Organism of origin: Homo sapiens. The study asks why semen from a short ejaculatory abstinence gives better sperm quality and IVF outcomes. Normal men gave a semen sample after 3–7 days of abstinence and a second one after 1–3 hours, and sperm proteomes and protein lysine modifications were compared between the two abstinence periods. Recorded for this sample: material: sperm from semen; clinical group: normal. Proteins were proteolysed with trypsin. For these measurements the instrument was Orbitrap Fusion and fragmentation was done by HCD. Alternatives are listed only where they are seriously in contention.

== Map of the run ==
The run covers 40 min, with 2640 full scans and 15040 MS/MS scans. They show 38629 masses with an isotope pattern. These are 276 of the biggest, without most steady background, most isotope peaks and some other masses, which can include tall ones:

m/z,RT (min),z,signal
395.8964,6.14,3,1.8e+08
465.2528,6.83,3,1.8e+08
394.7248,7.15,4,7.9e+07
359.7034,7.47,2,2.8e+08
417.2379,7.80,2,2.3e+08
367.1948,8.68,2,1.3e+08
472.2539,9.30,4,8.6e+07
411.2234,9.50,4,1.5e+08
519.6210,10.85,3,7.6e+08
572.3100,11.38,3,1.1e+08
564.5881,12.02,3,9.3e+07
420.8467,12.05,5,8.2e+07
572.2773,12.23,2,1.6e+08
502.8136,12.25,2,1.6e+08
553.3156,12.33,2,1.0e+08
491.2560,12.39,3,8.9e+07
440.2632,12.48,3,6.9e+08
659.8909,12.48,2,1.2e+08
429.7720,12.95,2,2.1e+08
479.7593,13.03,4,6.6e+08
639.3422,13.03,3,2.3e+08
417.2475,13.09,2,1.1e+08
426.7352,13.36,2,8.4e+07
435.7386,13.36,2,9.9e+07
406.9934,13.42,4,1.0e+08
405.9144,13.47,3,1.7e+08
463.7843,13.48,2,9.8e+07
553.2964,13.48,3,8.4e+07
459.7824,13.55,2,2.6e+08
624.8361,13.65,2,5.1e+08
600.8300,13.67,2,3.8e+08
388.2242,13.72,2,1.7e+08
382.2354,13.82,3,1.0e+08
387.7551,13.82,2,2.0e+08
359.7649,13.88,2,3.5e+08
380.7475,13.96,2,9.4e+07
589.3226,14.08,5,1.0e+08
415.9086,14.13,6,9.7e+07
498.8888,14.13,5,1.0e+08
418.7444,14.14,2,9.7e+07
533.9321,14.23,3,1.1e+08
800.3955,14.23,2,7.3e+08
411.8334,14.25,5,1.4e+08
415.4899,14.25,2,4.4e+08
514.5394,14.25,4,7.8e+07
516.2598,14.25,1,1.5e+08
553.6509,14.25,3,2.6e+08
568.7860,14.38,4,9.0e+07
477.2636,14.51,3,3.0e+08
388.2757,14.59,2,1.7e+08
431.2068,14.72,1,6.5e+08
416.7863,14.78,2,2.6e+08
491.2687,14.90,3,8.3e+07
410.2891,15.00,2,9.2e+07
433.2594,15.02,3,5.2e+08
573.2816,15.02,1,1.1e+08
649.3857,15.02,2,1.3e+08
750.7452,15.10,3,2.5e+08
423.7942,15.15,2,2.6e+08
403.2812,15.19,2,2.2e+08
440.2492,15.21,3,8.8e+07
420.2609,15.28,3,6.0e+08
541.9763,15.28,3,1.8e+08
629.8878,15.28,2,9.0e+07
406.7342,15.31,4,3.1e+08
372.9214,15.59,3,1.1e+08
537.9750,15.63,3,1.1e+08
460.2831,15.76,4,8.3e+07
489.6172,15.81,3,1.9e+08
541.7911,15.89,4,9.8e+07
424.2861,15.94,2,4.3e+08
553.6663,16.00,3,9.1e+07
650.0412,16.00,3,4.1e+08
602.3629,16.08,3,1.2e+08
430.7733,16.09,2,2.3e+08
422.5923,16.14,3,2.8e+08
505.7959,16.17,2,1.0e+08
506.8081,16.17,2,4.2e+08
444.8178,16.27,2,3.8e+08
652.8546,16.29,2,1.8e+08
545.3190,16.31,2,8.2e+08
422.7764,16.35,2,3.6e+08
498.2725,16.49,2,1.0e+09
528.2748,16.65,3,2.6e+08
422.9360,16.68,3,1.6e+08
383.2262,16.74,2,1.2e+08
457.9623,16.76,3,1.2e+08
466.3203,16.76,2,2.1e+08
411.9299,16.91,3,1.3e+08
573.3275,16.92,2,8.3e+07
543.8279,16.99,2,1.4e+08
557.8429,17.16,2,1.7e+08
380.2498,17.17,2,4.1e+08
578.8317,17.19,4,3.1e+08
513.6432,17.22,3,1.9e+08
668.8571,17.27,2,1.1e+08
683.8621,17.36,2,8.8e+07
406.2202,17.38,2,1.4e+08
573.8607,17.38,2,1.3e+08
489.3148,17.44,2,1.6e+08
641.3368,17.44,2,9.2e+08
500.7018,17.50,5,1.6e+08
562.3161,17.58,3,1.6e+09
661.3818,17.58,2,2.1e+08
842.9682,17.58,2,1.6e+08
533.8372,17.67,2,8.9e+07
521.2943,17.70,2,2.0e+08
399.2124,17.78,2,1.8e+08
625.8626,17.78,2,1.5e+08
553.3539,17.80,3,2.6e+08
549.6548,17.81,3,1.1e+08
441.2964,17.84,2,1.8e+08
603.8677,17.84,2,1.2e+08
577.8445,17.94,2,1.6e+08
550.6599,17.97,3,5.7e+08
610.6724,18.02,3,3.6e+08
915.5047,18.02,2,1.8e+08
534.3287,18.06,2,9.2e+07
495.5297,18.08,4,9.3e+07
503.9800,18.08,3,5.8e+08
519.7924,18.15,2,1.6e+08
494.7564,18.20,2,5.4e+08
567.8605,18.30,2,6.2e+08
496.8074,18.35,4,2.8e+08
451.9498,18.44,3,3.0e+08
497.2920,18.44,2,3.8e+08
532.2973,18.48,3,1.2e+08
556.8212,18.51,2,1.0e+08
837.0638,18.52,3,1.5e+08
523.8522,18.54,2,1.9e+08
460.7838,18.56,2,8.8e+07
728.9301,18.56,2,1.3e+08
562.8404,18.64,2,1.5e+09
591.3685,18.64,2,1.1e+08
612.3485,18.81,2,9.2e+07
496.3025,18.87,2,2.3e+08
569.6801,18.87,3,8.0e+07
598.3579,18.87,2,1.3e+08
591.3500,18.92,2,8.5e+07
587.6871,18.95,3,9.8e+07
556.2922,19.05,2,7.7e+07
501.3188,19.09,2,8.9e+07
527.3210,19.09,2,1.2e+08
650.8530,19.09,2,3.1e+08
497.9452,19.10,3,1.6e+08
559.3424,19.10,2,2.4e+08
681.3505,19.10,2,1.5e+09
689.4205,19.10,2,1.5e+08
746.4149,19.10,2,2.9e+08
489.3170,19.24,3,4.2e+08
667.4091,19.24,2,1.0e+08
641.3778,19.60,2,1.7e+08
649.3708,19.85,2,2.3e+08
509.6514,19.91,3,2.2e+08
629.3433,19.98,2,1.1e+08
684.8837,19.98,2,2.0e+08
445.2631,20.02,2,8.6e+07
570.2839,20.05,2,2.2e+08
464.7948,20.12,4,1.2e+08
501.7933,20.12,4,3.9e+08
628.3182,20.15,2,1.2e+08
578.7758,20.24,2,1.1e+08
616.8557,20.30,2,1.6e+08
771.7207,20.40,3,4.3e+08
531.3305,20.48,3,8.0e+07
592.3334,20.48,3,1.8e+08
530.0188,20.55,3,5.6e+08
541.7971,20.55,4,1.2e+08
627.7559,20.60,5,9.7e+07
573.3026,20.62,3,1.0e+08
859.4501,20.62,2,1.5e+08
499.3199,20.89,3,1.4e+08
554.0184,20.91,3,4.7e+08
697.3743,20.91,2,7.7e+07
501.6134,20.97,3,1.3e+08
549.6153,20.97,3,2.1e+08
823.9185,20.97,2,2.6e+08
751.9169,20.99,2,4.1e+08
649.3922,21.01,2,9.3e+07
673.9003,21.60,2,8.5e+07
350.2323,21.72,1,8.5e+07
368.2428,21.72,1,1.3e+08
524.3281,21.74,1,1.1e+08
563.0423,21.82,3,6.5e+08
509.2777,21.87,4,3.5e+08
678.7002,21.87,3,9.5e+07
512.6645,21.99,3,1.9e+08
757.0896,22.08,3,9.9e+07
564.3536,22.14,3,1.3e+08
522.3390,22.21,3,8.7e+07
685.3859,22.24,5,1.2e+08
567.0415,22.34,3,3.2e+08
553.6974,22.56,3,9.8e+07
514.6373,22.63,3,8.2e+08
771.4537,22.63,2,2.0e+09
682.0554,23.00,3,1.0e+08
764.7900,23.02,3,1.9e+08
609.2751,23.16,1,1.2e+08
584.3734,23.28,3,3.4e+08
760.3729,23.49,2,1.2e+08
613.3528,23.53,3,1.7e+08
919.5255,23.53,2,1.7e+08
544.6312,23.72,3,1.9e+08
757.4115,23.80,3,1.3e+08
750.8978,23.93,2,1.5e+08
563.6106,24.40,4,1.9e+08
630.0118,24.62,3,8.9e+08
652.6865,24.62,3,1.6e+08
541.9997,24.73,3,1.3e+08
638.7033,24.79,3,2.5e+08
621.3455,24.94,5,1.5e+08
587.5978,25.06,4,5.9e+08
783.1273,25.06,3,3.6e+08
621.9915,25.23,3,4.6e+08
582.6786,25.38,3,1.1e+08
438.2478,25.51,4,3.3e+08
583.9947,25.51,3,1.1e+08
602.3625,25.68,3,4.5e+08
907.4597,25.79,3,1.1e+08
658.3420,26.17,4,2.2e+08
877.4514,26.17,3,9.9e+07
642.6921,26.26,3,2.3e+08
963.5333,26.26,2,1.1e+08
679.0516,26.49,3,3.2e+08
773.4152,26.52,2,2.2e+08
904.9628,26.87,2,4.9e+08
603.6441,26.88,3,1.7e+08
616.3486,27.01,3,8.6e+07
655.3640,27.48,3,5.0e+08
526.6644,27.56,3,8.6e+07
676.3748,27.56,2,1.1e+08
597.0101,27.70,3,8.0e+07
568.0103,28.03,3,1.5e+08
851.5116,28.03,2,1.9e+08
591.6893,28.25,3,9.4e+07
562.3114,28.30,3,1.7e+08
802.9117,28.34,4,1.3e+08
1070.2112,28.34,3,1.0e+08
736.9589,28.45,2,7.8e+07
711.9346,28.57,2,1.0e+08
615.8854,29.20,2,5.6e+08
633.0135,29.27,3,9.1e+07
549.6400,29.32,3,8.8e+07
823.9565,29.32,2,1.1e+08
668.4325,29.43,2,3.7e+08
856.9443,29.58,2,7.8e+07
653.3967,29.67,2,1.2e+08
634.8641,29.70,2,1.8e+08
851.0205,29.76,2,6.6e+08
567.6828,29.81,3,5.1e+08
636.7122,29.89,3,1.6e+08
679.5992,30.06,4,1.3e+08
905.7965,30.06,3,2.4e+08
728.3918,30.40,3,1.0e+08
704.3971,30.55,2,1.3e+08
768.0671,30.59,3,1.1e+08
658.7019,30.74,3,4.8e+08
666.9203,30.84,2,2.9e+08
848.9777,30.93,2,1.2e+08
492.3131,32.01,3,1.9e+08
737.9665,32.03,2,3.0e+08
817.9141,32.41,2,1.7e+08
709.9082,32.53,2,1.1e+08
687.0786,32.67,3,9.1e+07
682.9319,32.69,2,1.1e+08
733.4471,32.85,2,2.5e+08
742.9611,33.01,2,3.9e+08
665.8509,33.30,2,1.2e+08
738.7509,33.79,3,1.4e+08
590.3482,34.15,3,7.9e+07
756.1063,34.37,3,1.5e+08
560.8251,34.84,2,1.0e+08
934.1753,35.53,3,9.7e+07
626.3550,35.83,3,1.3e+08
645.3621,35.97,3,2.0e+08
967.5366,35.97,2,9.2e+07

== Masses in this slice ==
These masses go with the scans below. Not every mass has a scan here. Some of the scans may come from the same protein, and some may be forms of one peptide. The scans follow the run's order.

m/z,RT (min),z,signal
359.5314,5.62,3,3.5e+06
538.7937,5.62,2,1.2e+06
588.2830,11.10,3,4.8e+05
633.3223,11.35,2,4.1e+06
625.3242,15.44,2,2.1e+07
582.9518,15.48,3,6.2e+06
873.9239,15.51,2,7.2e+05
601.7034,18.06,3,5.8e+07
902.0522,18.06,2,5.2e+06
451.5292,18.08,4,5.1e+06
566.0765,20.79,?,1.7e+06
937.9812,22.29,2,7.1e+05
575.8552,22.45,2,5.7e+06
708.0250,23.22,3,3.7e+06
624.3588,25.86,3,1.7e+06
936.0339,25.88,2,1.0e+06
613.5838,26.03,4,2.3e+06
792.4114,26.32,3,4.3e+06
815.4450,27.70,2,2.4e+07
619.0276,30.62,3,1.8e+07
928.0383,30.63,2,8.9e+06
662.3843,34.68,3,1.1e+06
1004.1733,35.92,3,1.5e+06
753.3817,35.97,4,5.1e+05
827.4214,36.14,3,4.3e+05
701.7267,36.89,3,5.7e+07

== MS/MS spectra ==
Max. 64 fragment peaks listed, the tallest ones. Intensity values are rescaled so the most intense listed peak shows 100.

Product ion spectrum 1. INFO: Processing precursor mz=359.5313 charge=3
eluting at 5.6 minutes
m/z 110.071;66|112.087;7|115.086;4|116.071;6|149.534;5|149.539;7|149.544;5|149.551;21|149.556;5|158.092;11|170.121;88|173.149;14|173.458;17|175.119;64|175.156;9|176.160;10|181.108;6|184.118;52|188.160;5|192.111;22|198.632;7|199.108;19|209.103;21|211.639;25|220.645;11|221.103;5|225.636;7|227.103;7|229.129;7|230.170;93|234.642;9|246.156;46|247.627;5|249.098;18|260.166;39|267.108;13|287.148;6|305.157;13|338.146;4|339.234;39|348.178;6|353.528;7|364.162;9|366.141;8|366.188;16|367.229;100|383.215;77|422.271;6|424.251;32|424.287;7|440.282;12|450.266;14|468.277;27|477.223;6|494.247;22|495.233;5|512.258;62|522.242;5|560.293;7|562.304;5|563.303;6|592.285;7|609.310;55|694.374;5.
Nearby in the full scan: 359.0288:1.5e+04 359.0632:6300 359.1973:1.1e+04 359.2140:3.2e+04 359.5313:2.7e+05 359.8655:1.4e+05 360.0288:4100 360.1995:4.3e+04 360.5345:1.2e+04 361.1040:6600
Top hit: (tmt)-HTPEHAR, 99%
Protein: Sperm-associated antigen 6 (SPAG6, O75602)
Fragment annotation:
Imm-H	110.071
Imm-R-NH3	112.087
y1-NH3	158.092
y1	175.119
internal HA-CO	181.108
b1++	184.118
y3++	192.111
internal TP	199.108
internal HA	209.103
b2-H2O++	225.636
internal PE	227.103
y2-NH3	229.129
cleaved tag	230.170
b2++	234.642
y2	246.156
y4-H2O++	247.627
internal EH-H2O	249.098
internal EH	267.108
y5++	305.157
internal EHA	338.146
a1	339.234
parent-H2O+++	353.528
internal PEH	364.162
y3-NH3	366.188
b1	367.229
y3	383.215
a2	440.282
b2-H2O	450.266
b2	468.277
y4-H2O	494.247
y4-NH3	495.233
y4	512.258
y5-NH3	592.285
y5	609.310
b4	694.374

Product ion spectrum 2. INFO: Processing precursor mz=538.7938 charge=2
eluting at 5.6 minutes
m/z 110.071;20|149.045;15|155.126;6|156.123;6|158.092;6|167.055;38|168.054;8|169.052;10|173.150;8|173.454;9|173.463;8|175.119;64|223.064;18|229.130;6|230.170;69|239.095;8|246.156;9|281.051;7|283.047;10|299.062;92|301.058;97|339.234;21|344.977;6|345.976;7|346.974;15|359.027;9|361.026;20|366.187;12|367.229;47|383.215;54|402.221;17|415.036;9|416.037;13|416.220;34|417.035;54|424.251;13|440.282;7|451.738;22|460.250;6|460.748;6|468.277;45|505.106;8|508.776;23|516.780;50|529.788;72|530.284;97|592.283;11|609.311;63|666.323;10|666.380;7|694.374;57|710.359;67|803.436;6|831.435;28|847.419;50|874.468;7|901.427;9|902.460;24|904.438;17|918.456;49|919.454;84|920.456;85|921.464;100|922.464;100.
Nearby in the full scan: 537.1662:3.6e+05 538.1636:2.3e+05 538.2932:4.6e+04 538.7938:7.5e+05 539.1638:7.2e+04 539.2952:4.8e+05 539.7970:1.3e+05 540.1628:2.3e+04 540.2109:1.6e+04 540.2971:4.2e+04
The same neutral mass as scan 1, in a different charge state and at about the same time. Recurring here: scan 1's b1, b2, b4, y1, y2, y3 and y5.
Top hit: (tmt)-HTPEHAR, 98%
Protein: Sperm-associated antigen 6 (SPAG6, O75602)
Fragment annotation:
Imm-H	110.071
y1-NH3	158.092
y1	175.119
y2-NH3	229.130
cleaved tag	230.170
y2	246.156
a1	339.234
y3-NH3	366.187
b1	367.229
y3	383.215
b5++	416.220
a2	440.282
b6++	451.738
b2	468.277
parent-H2O++	529.788
parent-NH3++	530.284
y5-NH3	592.283
y5	609.311
a4	666.380
b4	694.374
y6	710.359
a5	803.436
b5	831.435
a6	874.468
b6	902.460

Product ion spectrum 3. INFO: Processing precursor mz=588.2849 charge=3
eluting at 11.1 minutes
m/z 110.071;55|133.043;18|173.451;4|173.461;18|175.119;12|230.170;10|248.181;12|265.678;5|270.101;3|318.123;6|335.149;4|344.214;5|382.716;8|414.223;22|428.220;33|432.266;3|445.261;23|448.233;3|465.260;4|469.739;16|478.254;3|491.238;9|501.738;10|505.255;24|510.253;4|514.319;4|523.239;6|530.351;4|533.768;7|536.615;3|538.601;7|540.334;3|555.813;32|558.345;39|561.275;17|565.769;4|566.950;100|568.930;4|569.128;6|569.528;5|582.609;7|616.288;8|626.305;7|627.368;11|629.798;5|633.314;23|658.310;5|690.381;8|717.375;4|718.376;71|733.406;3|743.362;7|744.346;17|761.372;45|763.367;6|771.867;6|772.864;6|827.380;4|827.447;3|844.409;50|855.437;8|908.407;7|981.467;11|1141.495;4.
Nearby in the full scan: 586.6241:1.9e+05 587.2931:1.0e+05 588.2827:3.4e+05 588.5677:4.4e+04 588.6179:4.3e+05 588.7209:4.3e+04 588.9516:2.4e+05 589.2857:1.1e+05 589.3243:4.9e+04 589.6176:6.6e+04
Top hit: (tmt)-NTIC(cam)HM(ox)QQGIC(cam)R, 99%
Protein: Isoform EP2D of Sperm-associated antigen 11B (SPAG11B, Q08648-4) (or a close relative)
Fragment annotation:
Imm-H	110.071
Imm-C(cam)	133.043
y1	175.119
cleaved tag	230.170
y2-NH3	318.123
y2	335.149
b1	344.214
b5++	428.220
b2	445.261
y3	448.233
y8-CH4SO++	491.238
b6++	501.738
y4	505.255
y8++	523.239
a3	530.351
b3-H2O	540.334
b3	558.345
b7++	565.769
parent-CH4SO+++	566.950
parent-NH3+++	582.609
y5-NH3	616.288
b8++	629.798
y5	633.314
b9++	658.310
a4	690.381
b4	718.376
y6-NH3	744.346
y6	761.372
y7-CH4SO	844.409
b5	855.437
y7	908.407
y8-CH4SO	981.467
y9-CH4SO	1141.495

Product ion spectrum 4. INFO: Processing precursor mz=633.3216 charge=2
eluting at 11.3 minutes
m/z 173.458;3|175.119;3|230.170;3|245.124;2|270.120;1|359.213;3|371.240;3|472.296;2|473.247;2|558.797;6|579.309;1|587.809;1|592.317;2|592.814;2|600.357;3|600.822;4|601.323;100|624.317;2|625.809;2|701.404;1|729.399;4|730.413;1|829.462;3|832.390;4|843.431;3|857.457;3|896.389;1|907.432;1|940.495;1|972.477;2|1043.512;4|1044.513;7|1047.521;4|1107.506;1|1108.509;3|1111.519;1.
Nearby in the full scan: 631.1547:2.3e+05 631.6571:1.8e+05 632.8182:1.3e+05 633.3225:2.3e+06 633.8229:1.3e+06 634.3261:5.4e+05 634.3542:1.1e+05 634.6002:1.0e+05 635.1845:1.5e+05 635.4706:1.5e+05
Top hit: (tmt)-ELQEQM(ox)SR, 90%
Protein: eIF5-mimic protein 2 (BZW1, Q7L1Q6)
Fragment annotation:
y1	175.119
cleaved tag	230.170
y2-NH3	245.124
b1	359.213
b2	472.296
y4-CH4SO	473.247
b3	600.357
parent-CH4SO++	601.323
parent-H2O++	624.317
a4	701.404
b4	729.399
a5	829.462
y7-CH4SO	843.431
b5	857.457
y7	907.432
b6-CH4SO	940.495

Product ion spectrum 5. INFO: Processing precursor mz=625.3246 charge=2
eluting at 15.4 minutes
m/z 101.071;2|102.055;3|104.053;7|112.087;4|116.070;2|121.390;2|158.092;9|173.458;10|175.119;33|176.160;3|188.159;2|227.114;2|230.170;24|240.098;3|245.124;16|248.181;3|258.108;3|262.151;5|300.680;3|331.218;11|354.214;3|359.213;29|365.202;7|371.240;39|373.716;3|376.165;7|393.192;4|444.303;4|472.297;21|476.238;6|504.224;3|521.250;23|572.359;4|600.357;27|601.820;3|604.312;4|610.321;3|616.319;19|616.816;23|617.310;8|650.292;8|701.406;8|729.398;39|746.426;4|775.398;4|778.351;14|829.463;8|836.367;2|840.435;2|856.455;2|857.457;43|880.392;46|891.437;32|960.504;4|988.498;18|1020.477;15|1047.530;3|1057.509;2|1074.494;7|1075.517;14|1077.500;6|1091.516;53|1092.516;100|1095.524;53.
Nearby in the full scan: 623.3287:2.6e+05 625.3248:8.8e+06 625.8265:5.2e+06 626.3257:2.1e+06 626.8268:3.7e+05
Compared with scan 4, the neutral mass is about 15.99 Da lighter. The peaks in common include scan 4's b1, b2, b3, b4, b5 and y1. Shifted by that mass: scan 4's y7 to 891.437.
Top hit: (tmt)-ELQEQMSR, 99%
Protein: eIF5-mimic protein 2 (BZW1, Q7L1Q6)
Fragment annotation:
Imm-Q	101.071
Imm-E	102.055
Imm-M	104.053
Imm-R-NH3	112.087
y1-NH3	158.092
y1	175.119
cleaved tag	230.170
internal QE-H2O	240.098
y2-NH3	245.124
internal QE	258.108
y2	262.151
a1	331.218
b1	359.213
y3-NH3	376.165
y3	393.192
a2	444.303
b2	472.297
y4-NH3	504.224
y4	521.250
a3	572.359
b3	600.357
parent-H2O++	616.319
parent-NH3++	616.816
y5	650.292
a4	701.406
b4	729.398
y6	778.351
a5	829.463
b5-NH3	840.435
b5	857.457
y7	891.437
a6	960.504
b6	988.498
b7-H2O	1057.509

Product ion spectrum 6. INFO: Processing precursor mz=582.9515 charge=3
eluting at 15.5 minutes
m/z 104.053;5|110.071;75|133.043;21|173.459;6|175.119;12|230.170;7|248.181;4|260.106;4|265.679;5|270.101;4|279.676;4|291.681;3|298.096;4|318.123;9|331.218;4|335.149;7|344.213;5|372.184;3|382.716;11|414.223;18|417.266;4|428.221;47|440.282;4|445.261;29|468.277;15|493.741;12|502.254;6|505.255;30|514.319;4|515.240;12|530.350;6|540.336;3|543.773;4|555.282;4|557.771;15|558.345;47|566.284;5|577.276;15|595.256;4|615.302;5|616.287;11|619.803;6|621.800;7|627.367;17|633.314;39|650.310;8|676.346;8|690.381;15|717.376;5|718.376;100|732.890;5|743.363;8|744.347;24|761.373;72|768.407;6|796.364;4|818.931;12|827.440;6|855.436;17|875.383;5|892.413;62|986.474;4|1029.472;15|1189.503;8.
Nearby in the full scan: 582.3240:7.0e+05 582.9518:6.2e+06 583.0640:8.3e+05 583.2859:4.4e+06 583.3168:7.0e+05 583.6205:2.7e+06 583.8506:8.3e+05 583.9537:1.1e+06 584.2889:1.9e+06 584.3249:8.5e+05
Against scan 3, this peptide measures about 16.00 Da lighter. The peaks in common include scan 3's b4, b5, b5++, y1, y2, y4, y5 and y6. Moved by the same mass, divided by the ion's charge: scan 3's b6++ to 493.741, b7++ to 557.771, b8++ to 621.800, b9++ to 650.310, y7 to 892.413.
Top hit: (tmt)-NTIC(cam)HMQQGIC(cam)R, 99%
Protein: Isoform EP2D of Sperm-associated antigen 11B (SPAG11B, Q08648-4) (or a close relative)
Fragment annotation:
Imm-M	104.053
Imm-H	110.071
Imm-C(cam)	133.043
y1	175.119
cleaved tag	230.170
internal MQ	260.106
internal C(cam)H-CO	270.101
internal C(cam)H	298.096
y2-NH3	318.123
y2	335.149
b1	344.213
a2	417.266
b5++	428.221
b2	445.261
b6++	493.741
y4	505.255
y8++	515.240
a3	530.350
b3-H2O	540.336
b7++	557.771
b3	558.345
parent-NH3+++	577.276
y9++	595.256
y5-NH3	616.287
b8++	621.800
y5	633.314
b9++	650.310
a4	690.381
b4	718.376
y6-NH3	744.347
y6	761.373
a5	827.440
b5	855.436
y7-NH3	875.383
y7	892.413
b6	986.474
y8	1029.472
y9	1189.503

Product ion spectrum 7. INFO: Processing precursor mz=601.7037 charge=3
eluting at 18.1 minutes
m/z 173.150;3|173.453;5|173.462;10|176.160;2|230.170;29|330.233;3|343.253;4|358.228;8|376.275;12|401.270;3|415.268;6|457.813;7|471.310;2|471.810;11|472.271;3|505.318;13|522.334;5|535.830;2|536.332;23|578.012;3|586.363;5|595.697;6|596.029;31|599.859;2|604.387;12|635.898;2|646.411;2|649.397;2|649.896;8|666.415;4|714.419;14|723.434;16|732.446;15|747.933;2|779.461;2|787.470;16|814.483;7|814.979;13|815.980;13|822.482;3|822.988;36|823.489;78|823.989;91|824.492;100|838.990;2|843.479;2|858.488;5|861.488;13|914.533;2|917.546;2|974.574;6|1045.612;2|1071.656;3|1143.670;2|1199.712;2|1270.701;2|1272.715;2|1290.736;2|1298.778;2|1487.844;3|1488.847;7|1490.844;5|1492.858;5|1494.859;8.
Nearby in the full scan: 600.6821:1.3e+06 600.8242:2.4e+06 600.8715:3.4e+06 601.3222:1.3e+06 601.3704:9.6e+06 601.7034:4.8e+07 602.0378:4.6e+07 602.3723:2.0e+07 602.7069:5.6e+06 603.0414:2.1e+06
Top hit: (tmt)-QNK(tmt)LEQVEK(tmt), 99%
Protein: ATP synthase peripheral stalk subunit OSCP, mitochondrial (ATP5PO, P48047)
Fragment annotation:
cleaved tag	230.170
a1	330.233
b1	358.228
y1	376.275
b3++	415.268
b4++	471.810
b2	472.271
y2	505.318
b5++	536.332
parent-H2O+++	595.697
parent-NH3+++	596.029
y3	604.387
b7++	649.896
y7++	666.415
b8++	714.419
y8++	723.434
y4	732.446
y5-H2O	843.479
y5	861.488
y6	974.574
b5	1071.656
b6	1199.712
b7	1298.778

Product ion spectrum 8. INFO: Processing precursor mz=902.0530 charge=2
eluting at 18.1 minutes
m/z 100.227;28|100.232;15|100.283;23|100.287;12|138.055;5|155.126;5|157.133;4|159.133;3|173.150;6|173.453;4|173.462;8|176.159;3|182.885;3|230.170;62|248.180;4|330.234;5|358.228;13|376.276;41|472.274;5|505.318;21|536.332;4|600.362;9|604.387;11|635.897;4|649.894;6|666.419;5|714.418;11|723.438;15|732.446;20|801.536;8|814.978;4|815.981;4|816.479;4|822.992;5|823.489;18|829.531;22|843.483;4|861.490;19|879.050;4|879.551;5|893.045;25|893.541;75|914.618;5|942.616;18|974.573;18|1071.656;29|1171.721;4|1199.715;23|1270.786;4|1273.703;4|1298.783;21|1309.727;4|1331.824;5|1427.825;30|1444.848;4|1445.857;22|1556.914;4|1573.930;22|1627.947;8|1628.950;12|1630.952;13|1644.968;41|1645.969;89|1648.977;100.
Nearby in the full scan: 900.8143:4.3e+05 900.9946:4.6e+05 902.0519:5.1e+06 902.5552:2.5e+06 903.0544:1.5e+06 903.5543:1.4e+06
The same neutral mass as scan 7, in a different charge state and at about the same time. The peaks in common include scan 7's y1, y2, y3, y4, y5, y6, y7++ and y8++.
Top hit: (tmt)-QNK(tmt)LEQVEK(tmt), 99%
Protein: ATP synthase peripheral stalk subunit OSCP, mitochondrial (ATP5PO, P48047)
Fragment annotation:
cleaved tag	230.170
a1	330.234
b1	358.228
y1	376.276
b2	472.274
y2	505.318
b5++	536.332
b6++	600.362
y3	604.387
b7++	649.894
y7++	666.419
b8++	714.418
y8++	723.438
y4	732.446
a3	801.536
b3	829.531
y5-H2O	843.483
y5	861.490
parent-H2O++	893.045
parent-NH3++	893.541
a4	914.618
b4	942.616
y6	974.573
b5	1071.656
a6	1171.721
b6	1199.715
a7	1270.786
b7	1298.783
y7	1331.824
b8	1427.825

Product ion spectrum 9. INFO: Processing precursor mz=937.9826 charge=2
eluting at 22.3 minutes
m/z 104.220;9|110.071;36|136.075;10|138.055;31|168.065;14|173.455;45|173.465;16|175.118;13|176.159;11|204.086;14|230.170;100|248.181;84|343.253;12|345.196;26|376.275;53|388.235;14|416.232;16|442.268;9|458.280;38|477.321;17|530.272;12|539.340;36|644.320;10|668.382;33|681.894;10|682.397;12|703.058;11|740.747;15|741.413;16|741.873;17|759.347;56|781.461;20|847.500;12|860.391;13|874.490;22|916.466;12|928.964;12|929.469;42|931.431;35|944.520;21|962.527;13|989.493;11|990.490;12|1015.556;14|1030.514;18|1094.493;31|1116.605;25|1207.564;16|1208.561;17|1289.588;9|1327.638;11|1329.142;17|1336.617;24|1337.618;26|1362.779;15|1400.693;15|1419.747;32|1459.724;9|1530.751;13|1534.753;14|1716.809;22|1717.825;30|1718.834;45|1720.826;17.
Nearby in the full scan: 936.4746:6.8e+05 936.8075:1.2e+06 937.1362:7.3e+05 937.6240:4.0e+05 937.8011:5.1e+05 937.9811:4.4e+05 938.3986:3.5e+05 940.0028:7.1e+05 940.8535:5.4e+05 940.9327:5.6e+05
Top hit: (tmt)-DANNDTAYIEYK(tmt), 99%
Protein: Disco-interacting protein 2 homolog C (DIP2C, Q9Y2E4)
Fragment annotation:
Imm-Y	136.075
cleaved tag	230.170
b1	345.196
y1	376.275
a2	388.235
b2	416.232
b3	530.272
y2	539.340
b4	644.320
y3	668.382
b5	759.347
y4	781.461
b6	860.391
parent-H2O++	928.964
parent-NH3++	929.469
b7	931.431
y5	944.520
y6	1015.556
b8	1094.493
y7	1116.605
b9	1207.564
b9 iso1	1208.561
b10	1336.617
b10 iso1	1337.618
y10	1459.724
y11	1530.751

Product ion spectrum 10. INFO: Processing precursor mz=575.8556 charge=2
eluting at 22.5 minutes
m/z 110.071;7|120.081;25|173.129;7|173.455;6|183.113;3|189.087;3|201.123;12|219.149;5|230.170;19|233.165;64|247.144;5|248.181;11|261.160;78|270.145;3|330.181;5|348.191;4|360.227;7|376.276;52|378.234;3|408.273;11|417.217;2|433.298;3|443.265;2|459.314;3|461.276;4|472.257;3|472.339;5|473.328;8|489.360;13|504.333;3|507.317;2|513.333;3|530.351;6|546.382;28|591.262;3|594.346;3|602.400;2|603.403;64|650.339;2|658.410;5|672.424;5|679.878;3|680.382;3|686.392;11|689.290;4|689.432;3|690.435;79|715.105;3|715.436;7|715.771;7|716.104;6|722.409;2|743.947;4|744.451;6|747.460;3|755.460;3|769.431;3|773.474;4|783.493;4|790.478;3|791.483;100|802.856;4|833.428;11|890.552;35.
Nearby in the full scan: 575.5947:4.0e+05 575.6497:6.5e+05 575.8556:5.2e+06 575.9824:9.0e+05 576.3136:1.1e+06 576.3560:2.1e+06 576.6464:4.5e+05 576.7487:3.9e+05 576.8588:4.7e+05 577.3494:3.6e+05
Top hit: LFVTSGGLK(tmt), 99%
Protein: Sperm-associated antigen 6 (SPAG6, O75602)
Fragment annotation:
Imm-F	120.081
internal VT-CO	173.129
internal VT-H2O	183.113
internal TS	189.087
internal VT	201.123
internal FV-CO	219.149
cleaved tag	230.170
a2	233.165
internal FV	247.144
b2	261.160
internal FVT-H2O	330.181
internal FVT	348.191
b3	360.227
y1	376.276
b4-H2O	443.265
b4	461.276
y2-NH3	472.339
y2	489.360
y3	546.382
y4	603.403
y5-H2O	672.424
y5	690.435
y6-H2O	773.474
y6	791.483
y7	890.552

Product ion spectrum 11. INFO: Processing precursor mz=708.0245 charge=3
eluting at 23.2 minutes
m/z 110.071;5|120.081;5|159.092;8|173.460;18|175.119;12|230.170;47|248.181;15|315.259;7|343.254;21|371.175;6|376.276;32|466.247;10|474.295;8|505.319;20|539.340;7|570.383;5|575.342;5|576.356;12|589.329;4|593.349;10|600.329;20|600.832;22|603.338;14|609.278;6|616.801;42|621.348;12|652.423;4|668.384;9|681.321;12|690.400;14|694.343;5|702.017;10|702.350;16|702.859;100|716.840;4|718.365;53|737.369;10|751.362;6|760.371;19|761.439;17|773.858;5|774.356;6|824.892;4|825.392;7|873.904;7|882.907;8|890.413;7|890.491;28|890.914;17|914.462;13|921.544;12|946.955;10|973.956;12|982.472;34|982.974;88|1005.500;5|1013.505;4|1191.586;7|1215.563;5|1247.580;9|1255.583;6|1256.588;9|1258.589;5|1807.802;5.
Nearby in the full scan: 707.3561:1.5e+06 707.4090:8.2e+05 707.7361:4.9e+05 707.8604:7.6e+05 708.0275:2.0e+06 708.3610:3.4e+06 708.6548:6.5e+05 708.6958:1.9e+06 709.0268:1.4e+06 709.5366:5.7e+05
Top hit: (tmt)-LMEN(deam)GRWDEANAEK(tmt), 99%
Protein: Oxysterol-binding protein 1 (OSBP, P22059)
Fragment annotation:
Imm-W	159.092
cleaved tag	230.170
a1	315.259
b1	343.254
y1	376.276
b6++	466.247
b2	474.295
y2	505.319
a3	575.342
y3	576.356
b3	603.338
b8++	616.801
b9++	681.321
y4	690.400
y10-NH3++	694.343
parent-H2O+++	702.017
parent-NH3+++	702.350
y10++	702.859
b10++	716.840
b4	718.365
y11-H2O++	751.362
y11++	760.371
y5	761.439
b11++	773.858
b11++ iso1	774.356
y12++	824.892
y12++ iso1	825.392
b13++	873.904
y13++	890.413
b6-NH3	914.462
y7	1005.500
y8	1191.586
b8-NH3	1215.563

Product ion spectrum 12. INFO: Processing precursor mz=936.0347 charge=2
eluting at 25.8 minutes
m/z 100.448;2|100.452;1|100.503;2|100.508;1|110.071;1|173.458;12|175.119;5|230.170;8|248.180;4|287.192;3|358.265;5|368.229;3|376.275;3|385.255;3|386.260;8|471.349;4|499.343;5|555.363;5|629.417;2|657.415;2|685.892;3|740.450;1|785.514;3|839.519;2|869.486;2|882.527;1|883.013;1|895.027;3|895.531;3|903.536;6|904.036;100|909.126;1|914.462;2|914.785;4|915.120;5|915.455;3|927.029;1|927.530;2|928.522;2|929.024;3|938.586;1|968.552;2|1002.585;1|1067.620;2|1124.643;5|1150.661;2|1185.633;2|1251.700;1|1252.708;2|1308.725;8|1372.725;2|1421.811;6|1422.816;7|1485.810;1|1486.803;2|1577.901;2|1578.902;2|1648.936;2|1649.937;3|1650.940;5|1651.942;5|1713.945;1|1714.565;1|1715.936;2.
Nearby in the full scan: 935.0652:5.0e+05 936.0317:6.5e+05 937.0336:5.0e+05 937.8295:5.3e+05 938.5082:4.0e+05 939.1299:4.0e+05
Top hit: (tmt)-GVIGTM(ox)VVNAEGIPIR, 99%
Protein: Dynein light chain roadblock-type 2 (DYNLRB2, Q8TF09)
Fragment annotation:
y1	175.119
cleaved tag	230.170
b1	287.192
a2	358.265
y3-NH3	368.229
y3	385.255
b2	386.260
a3	471.349
b3	499.343
y5	555.363
a5	629.417
b5	657.415
b6-CH4SO	740.450
b7-CH4SO	839.519
y8	869.486
parent-CH4SO++	904.036
parent-H2O++	927.029
parent-H2O++ iso1	927.530
b8-CH4SO	938.586
y9	968.552
b8	1002.585
y10	1067.620
y11-CH4SO	1150.661
y12-CH4SO	1251.700
b11-CH4SO	1252.708
y13-CH4SO	1308.725
y13	1372.725
y14-CH4SO	1421.811
b13-CH4SO	1422.816
y14	1485.810
b13	1486.803

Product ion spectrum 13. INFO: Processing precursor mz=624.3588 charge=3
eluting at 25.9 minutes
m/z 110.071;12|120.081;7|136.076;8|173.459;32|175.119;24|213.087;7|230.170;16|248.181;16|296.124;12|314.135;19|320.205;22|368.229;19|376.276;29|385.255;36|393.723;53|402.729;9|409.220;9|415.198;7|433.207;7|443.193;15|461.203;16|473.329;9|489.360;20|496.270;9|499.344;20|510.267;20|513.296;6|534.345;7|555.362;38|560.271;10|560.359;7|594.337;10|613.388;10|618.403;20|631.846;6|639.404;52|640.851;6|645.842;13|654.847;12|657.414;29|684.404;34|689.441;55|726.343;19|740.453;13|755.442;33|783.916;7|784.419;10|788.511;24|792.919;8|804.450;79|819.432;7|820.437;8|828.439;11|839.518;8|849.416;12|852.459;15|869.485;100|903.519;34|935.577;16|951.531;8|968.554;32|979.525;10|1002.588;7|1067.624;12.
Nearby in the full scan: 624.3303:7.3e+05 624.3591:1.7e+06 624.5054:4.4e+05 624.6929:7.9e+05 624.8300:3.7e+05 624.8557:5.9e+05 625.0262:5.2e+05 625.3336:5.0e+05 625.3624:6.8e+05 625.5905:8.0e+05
Same neutral mass as scan 12, in a different charge state and at about the same time. Shared peaks include scan 12's b5, b8, y1, y3, y5, y8, y9 and y10.
Top hit: (tmt)-GVIGTM(ox)VVNAEGIPIR, 99%
Protein: Dynein light chain roadblock-type 2 (DYNLRB2, Q8TF09)
Fragment annotation:
y1	175.119
cleaved tag	230.170
y3-NH3	368.229
y3	385.255
b3	499.344
y5	555.362
b5-H2O	639.404
b5	657.414
y6	684.404
b6-CH4SO	740.453
y7	755.442
b6	804.450
b7-CH4SO	839.518
y8-NH3	852.459
y8	869.485
b7	903.519
y9-NH3	951.531
y9	968.554
b8	1002.588
y10	1067.624

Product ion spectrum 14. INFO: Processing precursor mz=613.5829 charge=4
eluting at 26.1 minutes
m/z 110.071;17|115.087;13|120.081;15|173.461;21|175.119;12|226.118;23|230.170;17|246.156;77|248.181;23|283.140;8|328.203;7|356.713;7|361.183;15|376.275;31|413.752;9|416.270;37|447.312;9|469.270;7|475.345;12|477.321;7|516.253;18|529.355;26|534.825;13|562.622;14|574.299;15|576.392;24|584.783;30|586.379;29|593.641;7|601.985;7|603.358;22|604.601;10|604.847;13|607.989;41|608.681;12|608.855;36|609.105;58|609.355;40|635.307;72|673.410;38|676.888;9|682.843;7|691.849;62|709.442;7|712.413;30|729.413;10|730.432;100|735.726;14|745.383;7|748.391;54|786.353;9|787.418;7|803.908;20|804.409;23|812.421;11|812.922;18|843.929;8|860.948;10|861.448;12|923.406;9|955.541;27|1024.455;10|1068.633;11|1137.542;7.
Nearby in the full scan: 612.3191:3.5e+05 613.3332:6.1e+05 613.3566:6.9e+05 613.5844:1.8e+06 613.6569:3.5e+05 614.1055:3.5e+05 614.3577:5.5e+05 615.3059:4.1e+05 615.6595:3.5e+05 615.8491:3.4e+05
Top hit: not identified

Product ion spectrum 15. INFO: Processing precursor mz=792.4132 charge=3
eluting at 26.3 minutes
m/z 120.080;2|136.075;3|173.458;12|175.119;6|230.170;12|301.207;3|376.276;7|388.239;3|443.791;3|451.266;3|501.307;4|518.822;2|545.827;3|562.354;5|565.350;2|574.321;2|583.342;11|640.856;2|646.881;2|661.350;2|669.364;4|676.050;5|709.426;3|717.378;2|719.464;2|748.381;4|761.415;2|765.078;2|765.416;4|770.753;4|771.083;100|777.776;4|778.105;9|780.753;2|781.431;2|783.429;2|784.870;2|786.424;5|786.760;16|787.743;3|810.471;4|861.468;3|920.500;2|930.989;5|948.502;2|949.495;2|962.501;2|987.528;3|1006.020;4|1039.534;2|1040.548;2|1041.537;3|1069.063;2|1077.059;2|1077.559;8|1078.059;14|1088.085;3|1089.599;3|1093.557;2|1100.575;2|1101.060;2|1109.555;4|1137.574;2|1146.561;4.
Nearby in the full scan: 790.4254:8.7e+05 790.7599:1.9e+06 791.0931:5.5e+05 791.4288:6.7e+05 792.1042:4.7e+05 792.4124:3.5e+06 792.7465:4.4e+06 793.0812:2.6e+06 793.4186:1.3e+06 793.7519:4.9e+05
Top hit: (tmt)-ASWSSLSM(ox)DEK(tmt)VELYR, 90%
Protein: Cytochrome c oxidase subunit 4 isoform 1, mitochondrial (COX4I1, P13073)
Fragment annotation:
Imm-Y	136.075
y1	175.119
cleaved tag	230.170
b1	301.207
b2	388.239
y3	451.266
y6++	518.822
b3	574.321
y7++	583.342
y8++	640.856
b4	661.350
b5	748.381
parent-CH4SO+++	771.083
b6	861.468
a7	920.500
b7	948.502
b15++	1101.060
b9-CH4SO	1146.561

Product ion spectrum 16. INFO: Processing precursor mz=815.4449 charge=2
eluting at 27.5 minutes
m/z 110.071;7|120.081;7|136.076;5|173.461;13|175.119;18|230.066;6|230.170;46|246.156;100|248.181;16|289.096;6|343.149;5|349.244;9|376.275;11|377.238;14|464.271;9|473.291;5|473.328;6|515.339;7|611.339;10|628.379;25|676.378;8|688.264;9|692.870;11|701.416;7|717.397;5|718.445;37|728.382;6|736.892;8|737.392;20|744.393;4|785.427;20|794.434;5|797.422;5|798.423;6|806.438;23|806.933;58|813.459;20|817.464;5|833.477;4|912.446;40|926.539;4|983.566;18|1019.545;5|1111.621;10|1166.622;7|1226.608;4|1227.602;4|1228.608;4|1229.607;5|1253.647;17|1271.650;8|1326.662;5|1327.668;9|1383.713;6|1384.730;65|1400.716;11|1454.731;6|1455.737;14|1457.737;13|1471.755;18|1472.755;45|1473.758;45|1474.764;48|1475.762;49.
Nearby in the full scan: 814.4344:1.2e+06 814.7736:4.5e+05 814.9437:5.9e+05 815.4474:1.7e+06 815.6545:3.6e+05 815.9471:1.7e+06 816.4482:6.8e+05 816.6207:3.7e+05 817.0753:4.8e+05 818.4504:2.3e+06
Top hit: (tmt)-FSFWDK(tmt)DAR, 99%
Protein: mRNA export factor RAE1 (RAE1, P78406)
Fragment annotation:
Imm-F	120.081
y1	175.119
cleaved tag	230.170
y2	246.156
a1	349.244
b1	377.238
b2	464.271
internal DK(tmt)	473.291
b3	611.339
b7++	692.870
y4-NH3	701.416
y4	718.445
b8++	728.382
b4	797.422
parent-H2O++	806.438
parent-NH3++	806.933
b5	912.446
y6	1019.545
y7	1166.622
y8	1253.647
b7	1384.730

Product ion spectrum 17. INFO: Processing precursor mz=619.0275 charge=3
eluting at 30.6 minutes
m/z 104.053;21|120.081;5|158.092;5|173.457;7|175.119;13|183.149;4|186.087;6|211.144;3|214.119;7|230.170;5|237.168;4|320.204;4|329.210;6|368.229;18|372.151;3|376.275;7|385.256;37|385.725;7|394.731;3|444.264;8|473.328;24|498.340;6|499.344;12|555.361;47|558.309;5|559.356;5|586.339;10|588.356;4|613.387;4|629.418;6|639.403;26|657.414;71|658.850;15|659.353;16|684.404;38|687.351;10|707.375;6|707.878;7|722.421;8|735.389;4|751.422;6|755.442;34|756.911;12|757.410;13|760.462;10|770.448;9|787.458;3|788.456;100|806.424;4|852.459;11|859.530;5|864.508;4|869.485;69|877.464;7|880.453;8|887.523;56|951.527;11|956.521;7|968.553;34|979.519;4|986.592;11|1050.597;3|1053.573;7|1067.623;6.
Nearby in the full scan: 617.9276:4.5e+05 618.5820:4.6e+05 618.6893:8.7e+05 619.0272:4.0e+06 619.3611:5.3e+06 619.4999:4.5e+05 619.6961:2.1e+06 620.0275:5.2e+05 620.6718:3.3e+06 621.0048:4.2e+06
Against scan 13, the neutral mass is about 15.99 Da lighter. The peaks in common include scan 13's y1, y3, y5, y6, y7, y8, y9 and y10. Moved by the same mass: that scan's b6 to 788.456, b7 to 887.523, b8 to 986.592.
Top hit: (tmt)-GVIGTMVVNAEGIPIR, 99%
Protein: Dynein light chain roadblock-type 2 (DYNLRB2, Q8TF09)
Fragment annotation:
Imm-M	104.053
y1-NH3	158.092
y1	175.119
internal IP-CO	183.149
internal NA	186.087
internal IP	211.144
internal VN	214.119
cleaved tag	230.170
y3-NH3	368.229
internal NAEG	372.151
y3	385.256
y4	498.340
b3	499.344
y5	555.361
a5	629.418
b5-H2O	639.403
b5	657.414
y6	684.404
y7	755.442
a6	760.462
b6-H2O	770.448
b6	788.456
y8-NH3	852.459
a7	859.530
y8	869.485
b7	887.523
y9-NH3	951.527
y9	968.553
b8	986.592
y10-NH3	1050.597
y10	1067.623

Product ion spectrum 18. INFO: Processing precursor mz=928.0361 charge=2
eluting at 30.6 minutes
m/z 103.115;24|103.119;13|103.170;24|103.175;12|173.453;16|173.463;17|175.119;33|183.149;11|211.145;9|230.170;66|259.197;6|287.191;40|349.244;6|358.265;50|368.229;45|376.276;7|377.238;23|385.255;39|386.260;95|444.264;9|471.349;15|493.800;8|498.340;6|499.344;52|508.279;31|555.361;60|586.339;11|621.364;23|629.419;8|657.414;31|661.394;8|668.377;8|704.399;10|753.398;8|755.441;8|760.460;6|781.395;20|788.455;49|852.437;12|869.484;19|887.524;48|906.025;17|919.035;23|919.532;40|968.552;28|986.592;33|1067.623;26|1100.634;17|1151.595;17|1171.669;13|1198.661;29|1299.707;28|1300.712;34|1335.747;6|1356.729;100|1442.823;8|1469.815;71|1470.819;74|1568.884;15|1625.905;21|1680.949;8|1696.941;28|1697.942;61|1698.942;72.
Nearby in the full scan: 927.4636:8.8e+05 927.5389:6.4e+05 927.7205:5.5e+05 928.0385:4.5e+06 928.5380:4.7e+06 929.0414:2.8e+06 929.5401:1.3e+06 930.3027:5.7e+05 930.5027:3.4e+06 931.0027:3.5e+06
The same neutral mass as scan 17, in a different charge state and at about the same time. Recurring here: that scan's y1, y3, y4, y5, y7, y8, y9 and y10.
Top hit: (tmt)-GVIGTMVVNAEGIPIR, 99%
Protein: Dynein light chain roadblock-type 2 (DYNLRB2, Q8TF09)
Fragment annotation:
y1	175.119
internal IP-CO	183.149
internal IP	211.145
cleaved tag	230.170
a1	259.197
b1	287.191
a2	358.265
y3-NH3	368.229
y3	385.255
b2	386.260
a3	471.349
y4	498.340
b3	499.344
y5	555.361
a5	629.419
b5	657.414
y7	755.441
a6	760.460
b6	788.455
y8	869.484
b7	887.524
parent-H2O++	919.035
parent-NH3++	919.532
y9	968.552
b8	986.592
y10	1067.623
b9	1100.634
b10	1171.669
y11	1198.661
y12	1299.707
b11	1300.712
y13	1356.729
a13	1442.823
y14	1469.815
b13	1470.819
y15	1568.884
b15	1680.949

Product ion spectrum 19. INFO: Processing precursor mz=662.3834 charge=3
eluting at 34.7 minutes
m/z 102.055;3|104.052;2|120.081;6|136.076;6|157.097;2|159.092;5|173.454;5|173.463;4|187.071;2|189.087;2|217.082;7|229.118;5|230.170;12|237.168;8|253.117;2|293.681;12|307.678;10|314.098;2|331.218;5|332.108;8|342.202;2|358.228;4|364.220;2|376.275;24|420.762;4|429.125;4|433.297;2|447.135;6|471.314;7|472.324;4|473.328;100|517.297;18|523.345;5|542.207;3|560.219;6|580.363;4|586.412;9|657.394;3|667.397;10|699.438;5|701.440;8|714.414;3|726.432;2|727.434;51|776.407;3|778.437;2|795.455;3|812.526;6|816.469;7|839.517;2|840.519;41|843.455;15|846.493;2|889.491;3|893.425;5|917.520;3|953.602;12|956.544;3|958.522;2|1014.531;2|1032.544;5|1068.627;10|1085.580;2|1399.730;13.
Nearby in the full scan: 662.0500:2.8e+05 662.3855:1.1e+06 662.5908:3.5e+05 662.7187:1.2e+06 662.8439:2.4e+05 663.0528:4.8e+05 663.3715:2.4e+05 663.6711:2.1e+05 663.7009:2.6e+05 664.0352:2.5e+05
Top hit: (tmt)-TWPLILDTDDLPK(tmt), 99%
Protein: Disco-interacting protein 2 homolog C (DIP2C, Q9Y2E4)
Fragment annotation:
Imm-W	159.092
internal DT-CO	189.087
internal DT	217.082
internal LD	229.118
cleaved tag	230.170
y2++	237.168
internal DTD-H2O	314.098
b1	331.218
internal DTD	332.108
internal ILD	342.202
y1	376.275
internal DTDD	447.135
y2	473.328
b2	517.297
y3	586.412
a4	699.438
y4	701.440
b4	727.434
a5	812.526
y5	816.469
b5	840.519
y6	917.520
b6	953.602
y7-H2O	1014.531
y7	1032.544
b7	1068.627
b10	1399.730

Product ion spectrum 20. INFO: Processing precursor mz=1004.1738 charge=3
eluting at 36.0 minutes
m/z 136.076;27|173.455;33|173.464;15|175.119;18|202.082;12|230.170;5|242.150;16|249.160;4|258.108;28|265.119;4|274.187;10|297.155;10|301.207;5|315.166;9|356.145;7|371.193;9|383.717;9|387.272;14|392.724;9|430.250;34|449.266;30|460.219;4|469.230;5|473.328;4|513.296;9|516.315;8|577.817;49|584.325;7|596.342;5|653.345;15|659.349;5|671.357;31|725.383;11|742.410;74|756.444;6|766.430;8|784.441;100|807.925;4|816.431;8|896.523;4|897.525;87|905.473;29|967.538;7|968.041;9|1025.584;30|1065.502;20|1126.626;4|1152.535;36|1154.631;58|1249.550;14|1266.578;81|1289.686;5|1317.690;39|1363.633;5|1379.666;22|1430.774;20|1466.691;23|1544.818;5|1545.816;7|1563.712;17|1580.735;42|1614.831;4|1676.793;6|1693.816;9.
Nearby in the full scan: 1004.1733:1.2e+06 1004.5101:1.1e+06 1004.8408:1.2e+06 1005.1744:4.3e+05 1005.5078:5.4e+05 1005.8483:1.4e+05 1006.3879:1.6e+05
Top hit: (tmt)-AEPGSLLQEYINSINSC(cam)YPEEIVR, 99%
Protein: Sperm-associated antigen 6 (SPAG6, O75602)
Fragment annotation:
Imm-Y	136.076
y1	175.119
internal NS	202.082
cleaved tag	230.170
internal LQ	242.150
internal QE	258.108
y2	274.187
internal INS-H2O	297.155
b1	301.207
internal INS	315.166
internal PEE	356.145
internal LQE	371.193
y3	387.272
b2	430.250
internal PEEI	469.230
y4	516.315
b4	584.325
internal PGSLLQ	596.342
b5-H2O	653.345
b5	671.357
y6-NH3	725.383
y6	742.410
a6	756.444
b6-H2O	766.430
b6	784.441
b7	897.525
y7	905.473
b8	1025.584
y8	1065.502
a9	1126.626
y9	1152.535
b9	1154.631
y10-NH3	1249.550
y10	1266.578
b10	1317.690
y11	1379.666
b11	1430.774
y12	1466.691
b12	1544.818
b12 iso1	1545.816
y13-NH3	1563.712
y13	1580.735
b13-NH3	1614.831
y14-NH3	1676.793
y14	1693.816

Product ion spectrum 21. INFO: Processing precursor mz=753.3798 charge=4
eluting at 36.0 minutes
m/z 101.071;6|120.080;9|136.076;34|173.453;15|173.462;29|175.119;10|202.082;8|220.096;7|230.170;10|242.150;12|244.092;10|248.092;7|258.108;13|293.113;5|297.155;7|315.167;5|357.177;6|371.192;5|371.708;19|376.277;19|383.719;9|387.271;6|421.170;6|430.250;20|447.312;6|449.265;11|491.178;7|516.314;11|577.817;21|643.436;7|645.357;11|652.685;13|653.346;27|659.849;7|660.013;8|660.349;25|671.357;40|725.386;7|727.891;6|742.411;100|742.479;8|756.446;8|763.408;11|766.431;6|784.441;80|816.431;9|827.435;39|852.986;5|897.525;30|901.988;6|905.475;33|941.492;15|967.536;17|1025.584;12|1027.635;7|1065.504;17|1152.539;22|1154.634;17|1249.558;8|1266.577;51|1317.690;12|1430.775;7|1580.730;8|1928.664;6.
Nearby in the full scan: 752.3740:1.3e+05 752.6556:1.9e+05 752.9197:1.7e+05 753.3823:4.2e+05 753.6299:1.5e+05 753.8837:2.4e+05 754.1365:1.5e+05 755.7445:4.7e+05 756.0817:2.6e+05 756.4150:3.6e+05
Same neutral mass as scan 20, in a different charge state and at about the same time. Recurring here: scan 20's y3, y4, y6, y7, y8, y9, y10 and y13.
Top hit: (tmt)-AEPGSLLQEYINSINSC(cam)YPEEIVR, 99%
Protein: Sperm-associated antigen 6 (SPAG6, O75602)
Fragment annotation:
Imm-Q	101.071
Imm-Y	136.076
y1	175.119
internal NS	202.082
cleaved tag	230.170
internal LQ	242.150
internal QE	258.108
internal EY	293.113
internal INS-H2O	297.155
internal INS	315.167
internal LQE	371.192
y6++	371.708
y3	387.271
internal QEY	421.170
b2	430.250
y4	516.314
y5	645.357
b5-H2O	653.346
b5	671.357
y6-NH3	725.386
y6	742.411
a6	756.446
b6-H2O	766.431
b6	784.441
b7	897.525
y7	905.475
b8	1025.584
y8	1065.504
y9	1152.539
b9	1154.634
y10-NH3	1249.558
y10	1266.577
b10	1317.690
b11	1430.775
y13	1580.730

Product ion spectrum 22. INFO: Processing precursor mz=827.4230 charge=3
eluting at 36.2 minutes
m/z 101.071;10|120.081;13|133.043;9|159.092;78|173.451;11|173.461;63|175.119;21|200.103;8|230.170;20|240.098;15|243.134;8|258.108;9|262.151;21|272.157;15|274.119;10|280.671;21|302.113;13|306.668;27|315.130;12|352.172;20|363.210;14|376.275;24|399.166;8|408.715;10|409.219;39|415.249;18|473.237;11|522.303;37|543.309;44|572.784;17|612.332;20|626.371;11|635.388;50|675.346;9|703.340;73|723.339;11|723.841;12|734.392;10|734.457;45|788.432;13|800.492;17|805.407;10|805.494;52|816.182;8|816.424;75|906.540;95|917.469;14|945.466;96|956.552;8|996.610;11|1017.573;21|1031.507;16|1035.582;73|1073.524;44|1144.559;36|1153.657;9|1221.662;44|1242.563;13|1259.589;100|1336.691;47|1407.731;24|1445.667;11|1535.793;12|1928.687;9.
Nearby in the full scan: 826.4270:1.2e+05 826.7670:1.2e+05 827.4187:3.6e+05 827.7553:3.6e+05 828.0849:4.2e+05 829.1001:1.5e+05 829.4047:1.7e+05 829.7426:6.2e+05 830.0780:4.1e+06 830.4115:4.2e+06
Top hit: (tmt)-GQQC(cam)LEQADWETAVLLFSR, 99%
Protein: Tetratricopeptide repeat protein 16 (TTC16, Q8NEE8)
Fragment annotation:
Imm-Q	101.071
Imm-F	120.081
Imm-C(cam)	133.043
Imm-W	159.092
y1	175.119
internal QA	200.103
cleaved tag	230.170
internal EQ-H2O	240.098
internal LE	243.134
internal EQ	258.108
y2	262.151
internal DW-CO	274.119
internal DW	302.113
internal QAD	315.130
y3	409.219
b2	415.249
y4	522.303
b3	543.309
y5	635.388
a4	675.346
b4	703.340
y6	734.457
a5	788.432
y7	805.494
b5	816.424
y8	906.540
a6	917.469
b6	945.466
y9-H2O	1017.573
y9	1035.582
b7	1073.524
b8	1144.559
y10	1221.662
b9-NH3	1242.563
b9	1259.589
y11	1336.691
y12	1407.731
b10	1445.667
y13	1535.793

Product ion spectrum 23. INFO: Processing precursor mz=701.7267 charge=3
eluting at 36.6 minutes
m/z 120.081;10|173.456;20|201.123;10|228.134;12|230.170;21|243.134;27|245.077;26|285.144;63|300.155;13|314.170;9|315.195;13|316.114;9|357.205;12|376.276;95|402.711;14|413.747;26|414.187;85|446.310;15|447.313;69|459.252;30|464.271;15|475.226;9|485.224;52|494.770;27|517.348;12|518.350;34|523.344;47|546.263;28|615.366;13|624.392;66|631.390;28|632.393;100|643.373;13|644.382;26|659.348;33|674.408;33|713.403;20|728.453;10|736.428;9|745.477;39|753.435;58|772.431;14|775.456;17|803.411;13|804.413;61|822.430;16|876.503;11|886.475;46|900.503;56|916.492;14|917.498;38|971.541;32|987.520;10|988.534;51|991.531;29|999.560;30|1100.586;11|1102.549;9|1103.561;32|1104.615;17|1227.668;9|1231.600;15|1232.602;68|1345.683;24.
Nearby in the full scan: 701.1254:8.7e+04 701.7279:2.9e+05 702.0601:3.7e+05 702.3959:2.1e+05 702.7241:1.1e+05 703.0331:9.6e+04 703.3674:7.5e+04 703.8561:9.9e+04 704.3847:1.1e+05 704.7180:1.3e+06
Top hit: (tmt)-FSPLTTN(deam)LINLLAENGR, 99%
Protein: ATP synthase peripheral stalk subunit OSCP, mitochondrial (ATP5PO, P48047)
Fragment annotation:
Imm-F	120.081
cleaved tag	230.170
b2	464.271
y4	475.226
y5	546.263
y6	659.348
b4	674.408
y7	772.431
b5	775.456
b6	876.503
y8	886.475
b7	991.531
y9	999.560
b8	1104.615
y11	1227.668

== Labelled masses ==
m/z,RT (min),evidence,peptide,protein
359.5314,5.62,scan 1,(tmt)-HTPEHAR,SPAG6
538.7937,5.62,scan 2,(tmt)-HTPEHAR,SPAG6
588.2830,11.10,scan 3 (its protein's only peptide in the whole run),(tmt)-NTIC(cam)HM(ox)QQGIC(cam)R,SPAG11B (or a close relative) (rests on one peptide)
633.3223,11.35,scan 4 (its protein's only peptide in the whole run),(tmt)-ELQEQM(ox)SR,BZW1 (rests on one peptide)
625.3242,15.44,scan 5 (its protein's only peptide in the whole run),(tmt)-ELQEQMSR,BZW1 (rests on one peptide)
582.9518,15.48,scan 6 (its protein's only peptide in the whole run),(tmt)-NTIC(cam)HMQQGIC(cam)R,SPAG11B (or a close relative) (rests on one peptide)
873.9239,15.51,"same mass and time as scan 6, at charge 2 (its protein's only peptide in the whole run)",(tmt)-NTIC(cam)HMQQGIC(cam)R,SPAG11B (or a close relative) (rests on one peptide)
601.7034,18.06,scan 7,(tmt)-QNK(tmt)LEQVEK(tmt),ATP5PO
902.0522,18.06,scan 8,(tmt)-QNK(tmt)LEQVEK(tmt),ATP5PO
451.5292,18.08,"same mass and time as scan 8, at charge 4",(tmt)-QNK(tmt)LEQVEK(tmt),ATP5PO
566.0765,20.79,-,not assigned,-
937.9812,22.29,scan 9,(tmt)-DANNDTAYIEYK(tmt),DIP2C
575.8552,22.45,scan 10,LFVTSGGLK(tmt),SPAG6
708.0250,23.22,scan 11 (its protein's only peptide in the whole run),(tmt)-LMEN(deam)GRWDEANAEK(tmt),OSBP (rests on one peptide)
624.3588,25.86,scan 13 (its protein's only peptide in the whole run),(tmt)-GVIGTM(ox)VVNAEGIPIR,DYNLRB2 (rests on one peptide)
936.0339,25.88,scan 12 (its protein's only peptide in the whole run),(tmt)-GVIGTM(ox)VVNAEGIPIR,DYNLRB2 (rests on one peptide)
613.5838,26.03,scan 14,not assigned,-
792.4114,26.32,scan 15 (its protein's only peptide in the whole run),(tmt)-ASWSSLSM(ox)DEK(tmt)VELYR,COX4I1 (rests on one peptide)
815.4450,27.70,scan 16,(tmt)-FSFWDK(tmt)DAR,RAE1
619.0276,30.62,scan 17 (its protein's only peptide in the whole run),(tmt)-GVIGTMVVNAEGIPIR,DYNLRB2 (rests on one peptide)
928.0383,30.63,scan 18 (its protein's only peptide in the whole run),(tmt)-GVIGTMVVNAEGIPIR,DYNLRB2 (rests on one peptide)
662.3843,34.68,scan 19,(tmt)-TWPLILDTDDLPK(tmt),DIP2C
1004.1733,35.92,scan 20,(tmt)-AEPGSLLQEYINSINSC(cam)YPEEIVR,SPAG6
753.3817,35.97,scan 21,(tmt)-AEPGSLLQEYINSINSC(cam)YPEEIVR,SPAG6
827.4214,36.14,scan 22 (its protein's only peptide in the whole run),(tmt)-GQQC(cam)LEQADWETAVLLFSR,TTC16 (rests on one peptide)
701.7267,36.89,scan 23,(tmt)-FSPLTTN(deam)LINLLAENGR,ATP5PO

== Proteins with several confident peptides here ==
- Scans 1, 2, 10, 20 and 21: 3 peptides of Sperm-associated antigen 6 (SPAG6, O75602). These scans cover residues 366-372, 449-457 and 464-487 of its 509 residues.
- Scans 7, 8 and 23: 2 peptides of ATP synthase peripheral stalk subunit OSCP, mitochondrial (ATP5PO, P48047). These scans cover residues 52-60 and 101-117 of its 213 residues.
- Scans 9 and 19: 2 peptides of Disco-interacting protein 2 homolog C (DIP2C, Q9Y2E4). These scans cover residues 489-500 and 1107-1119 of its 1556 residues.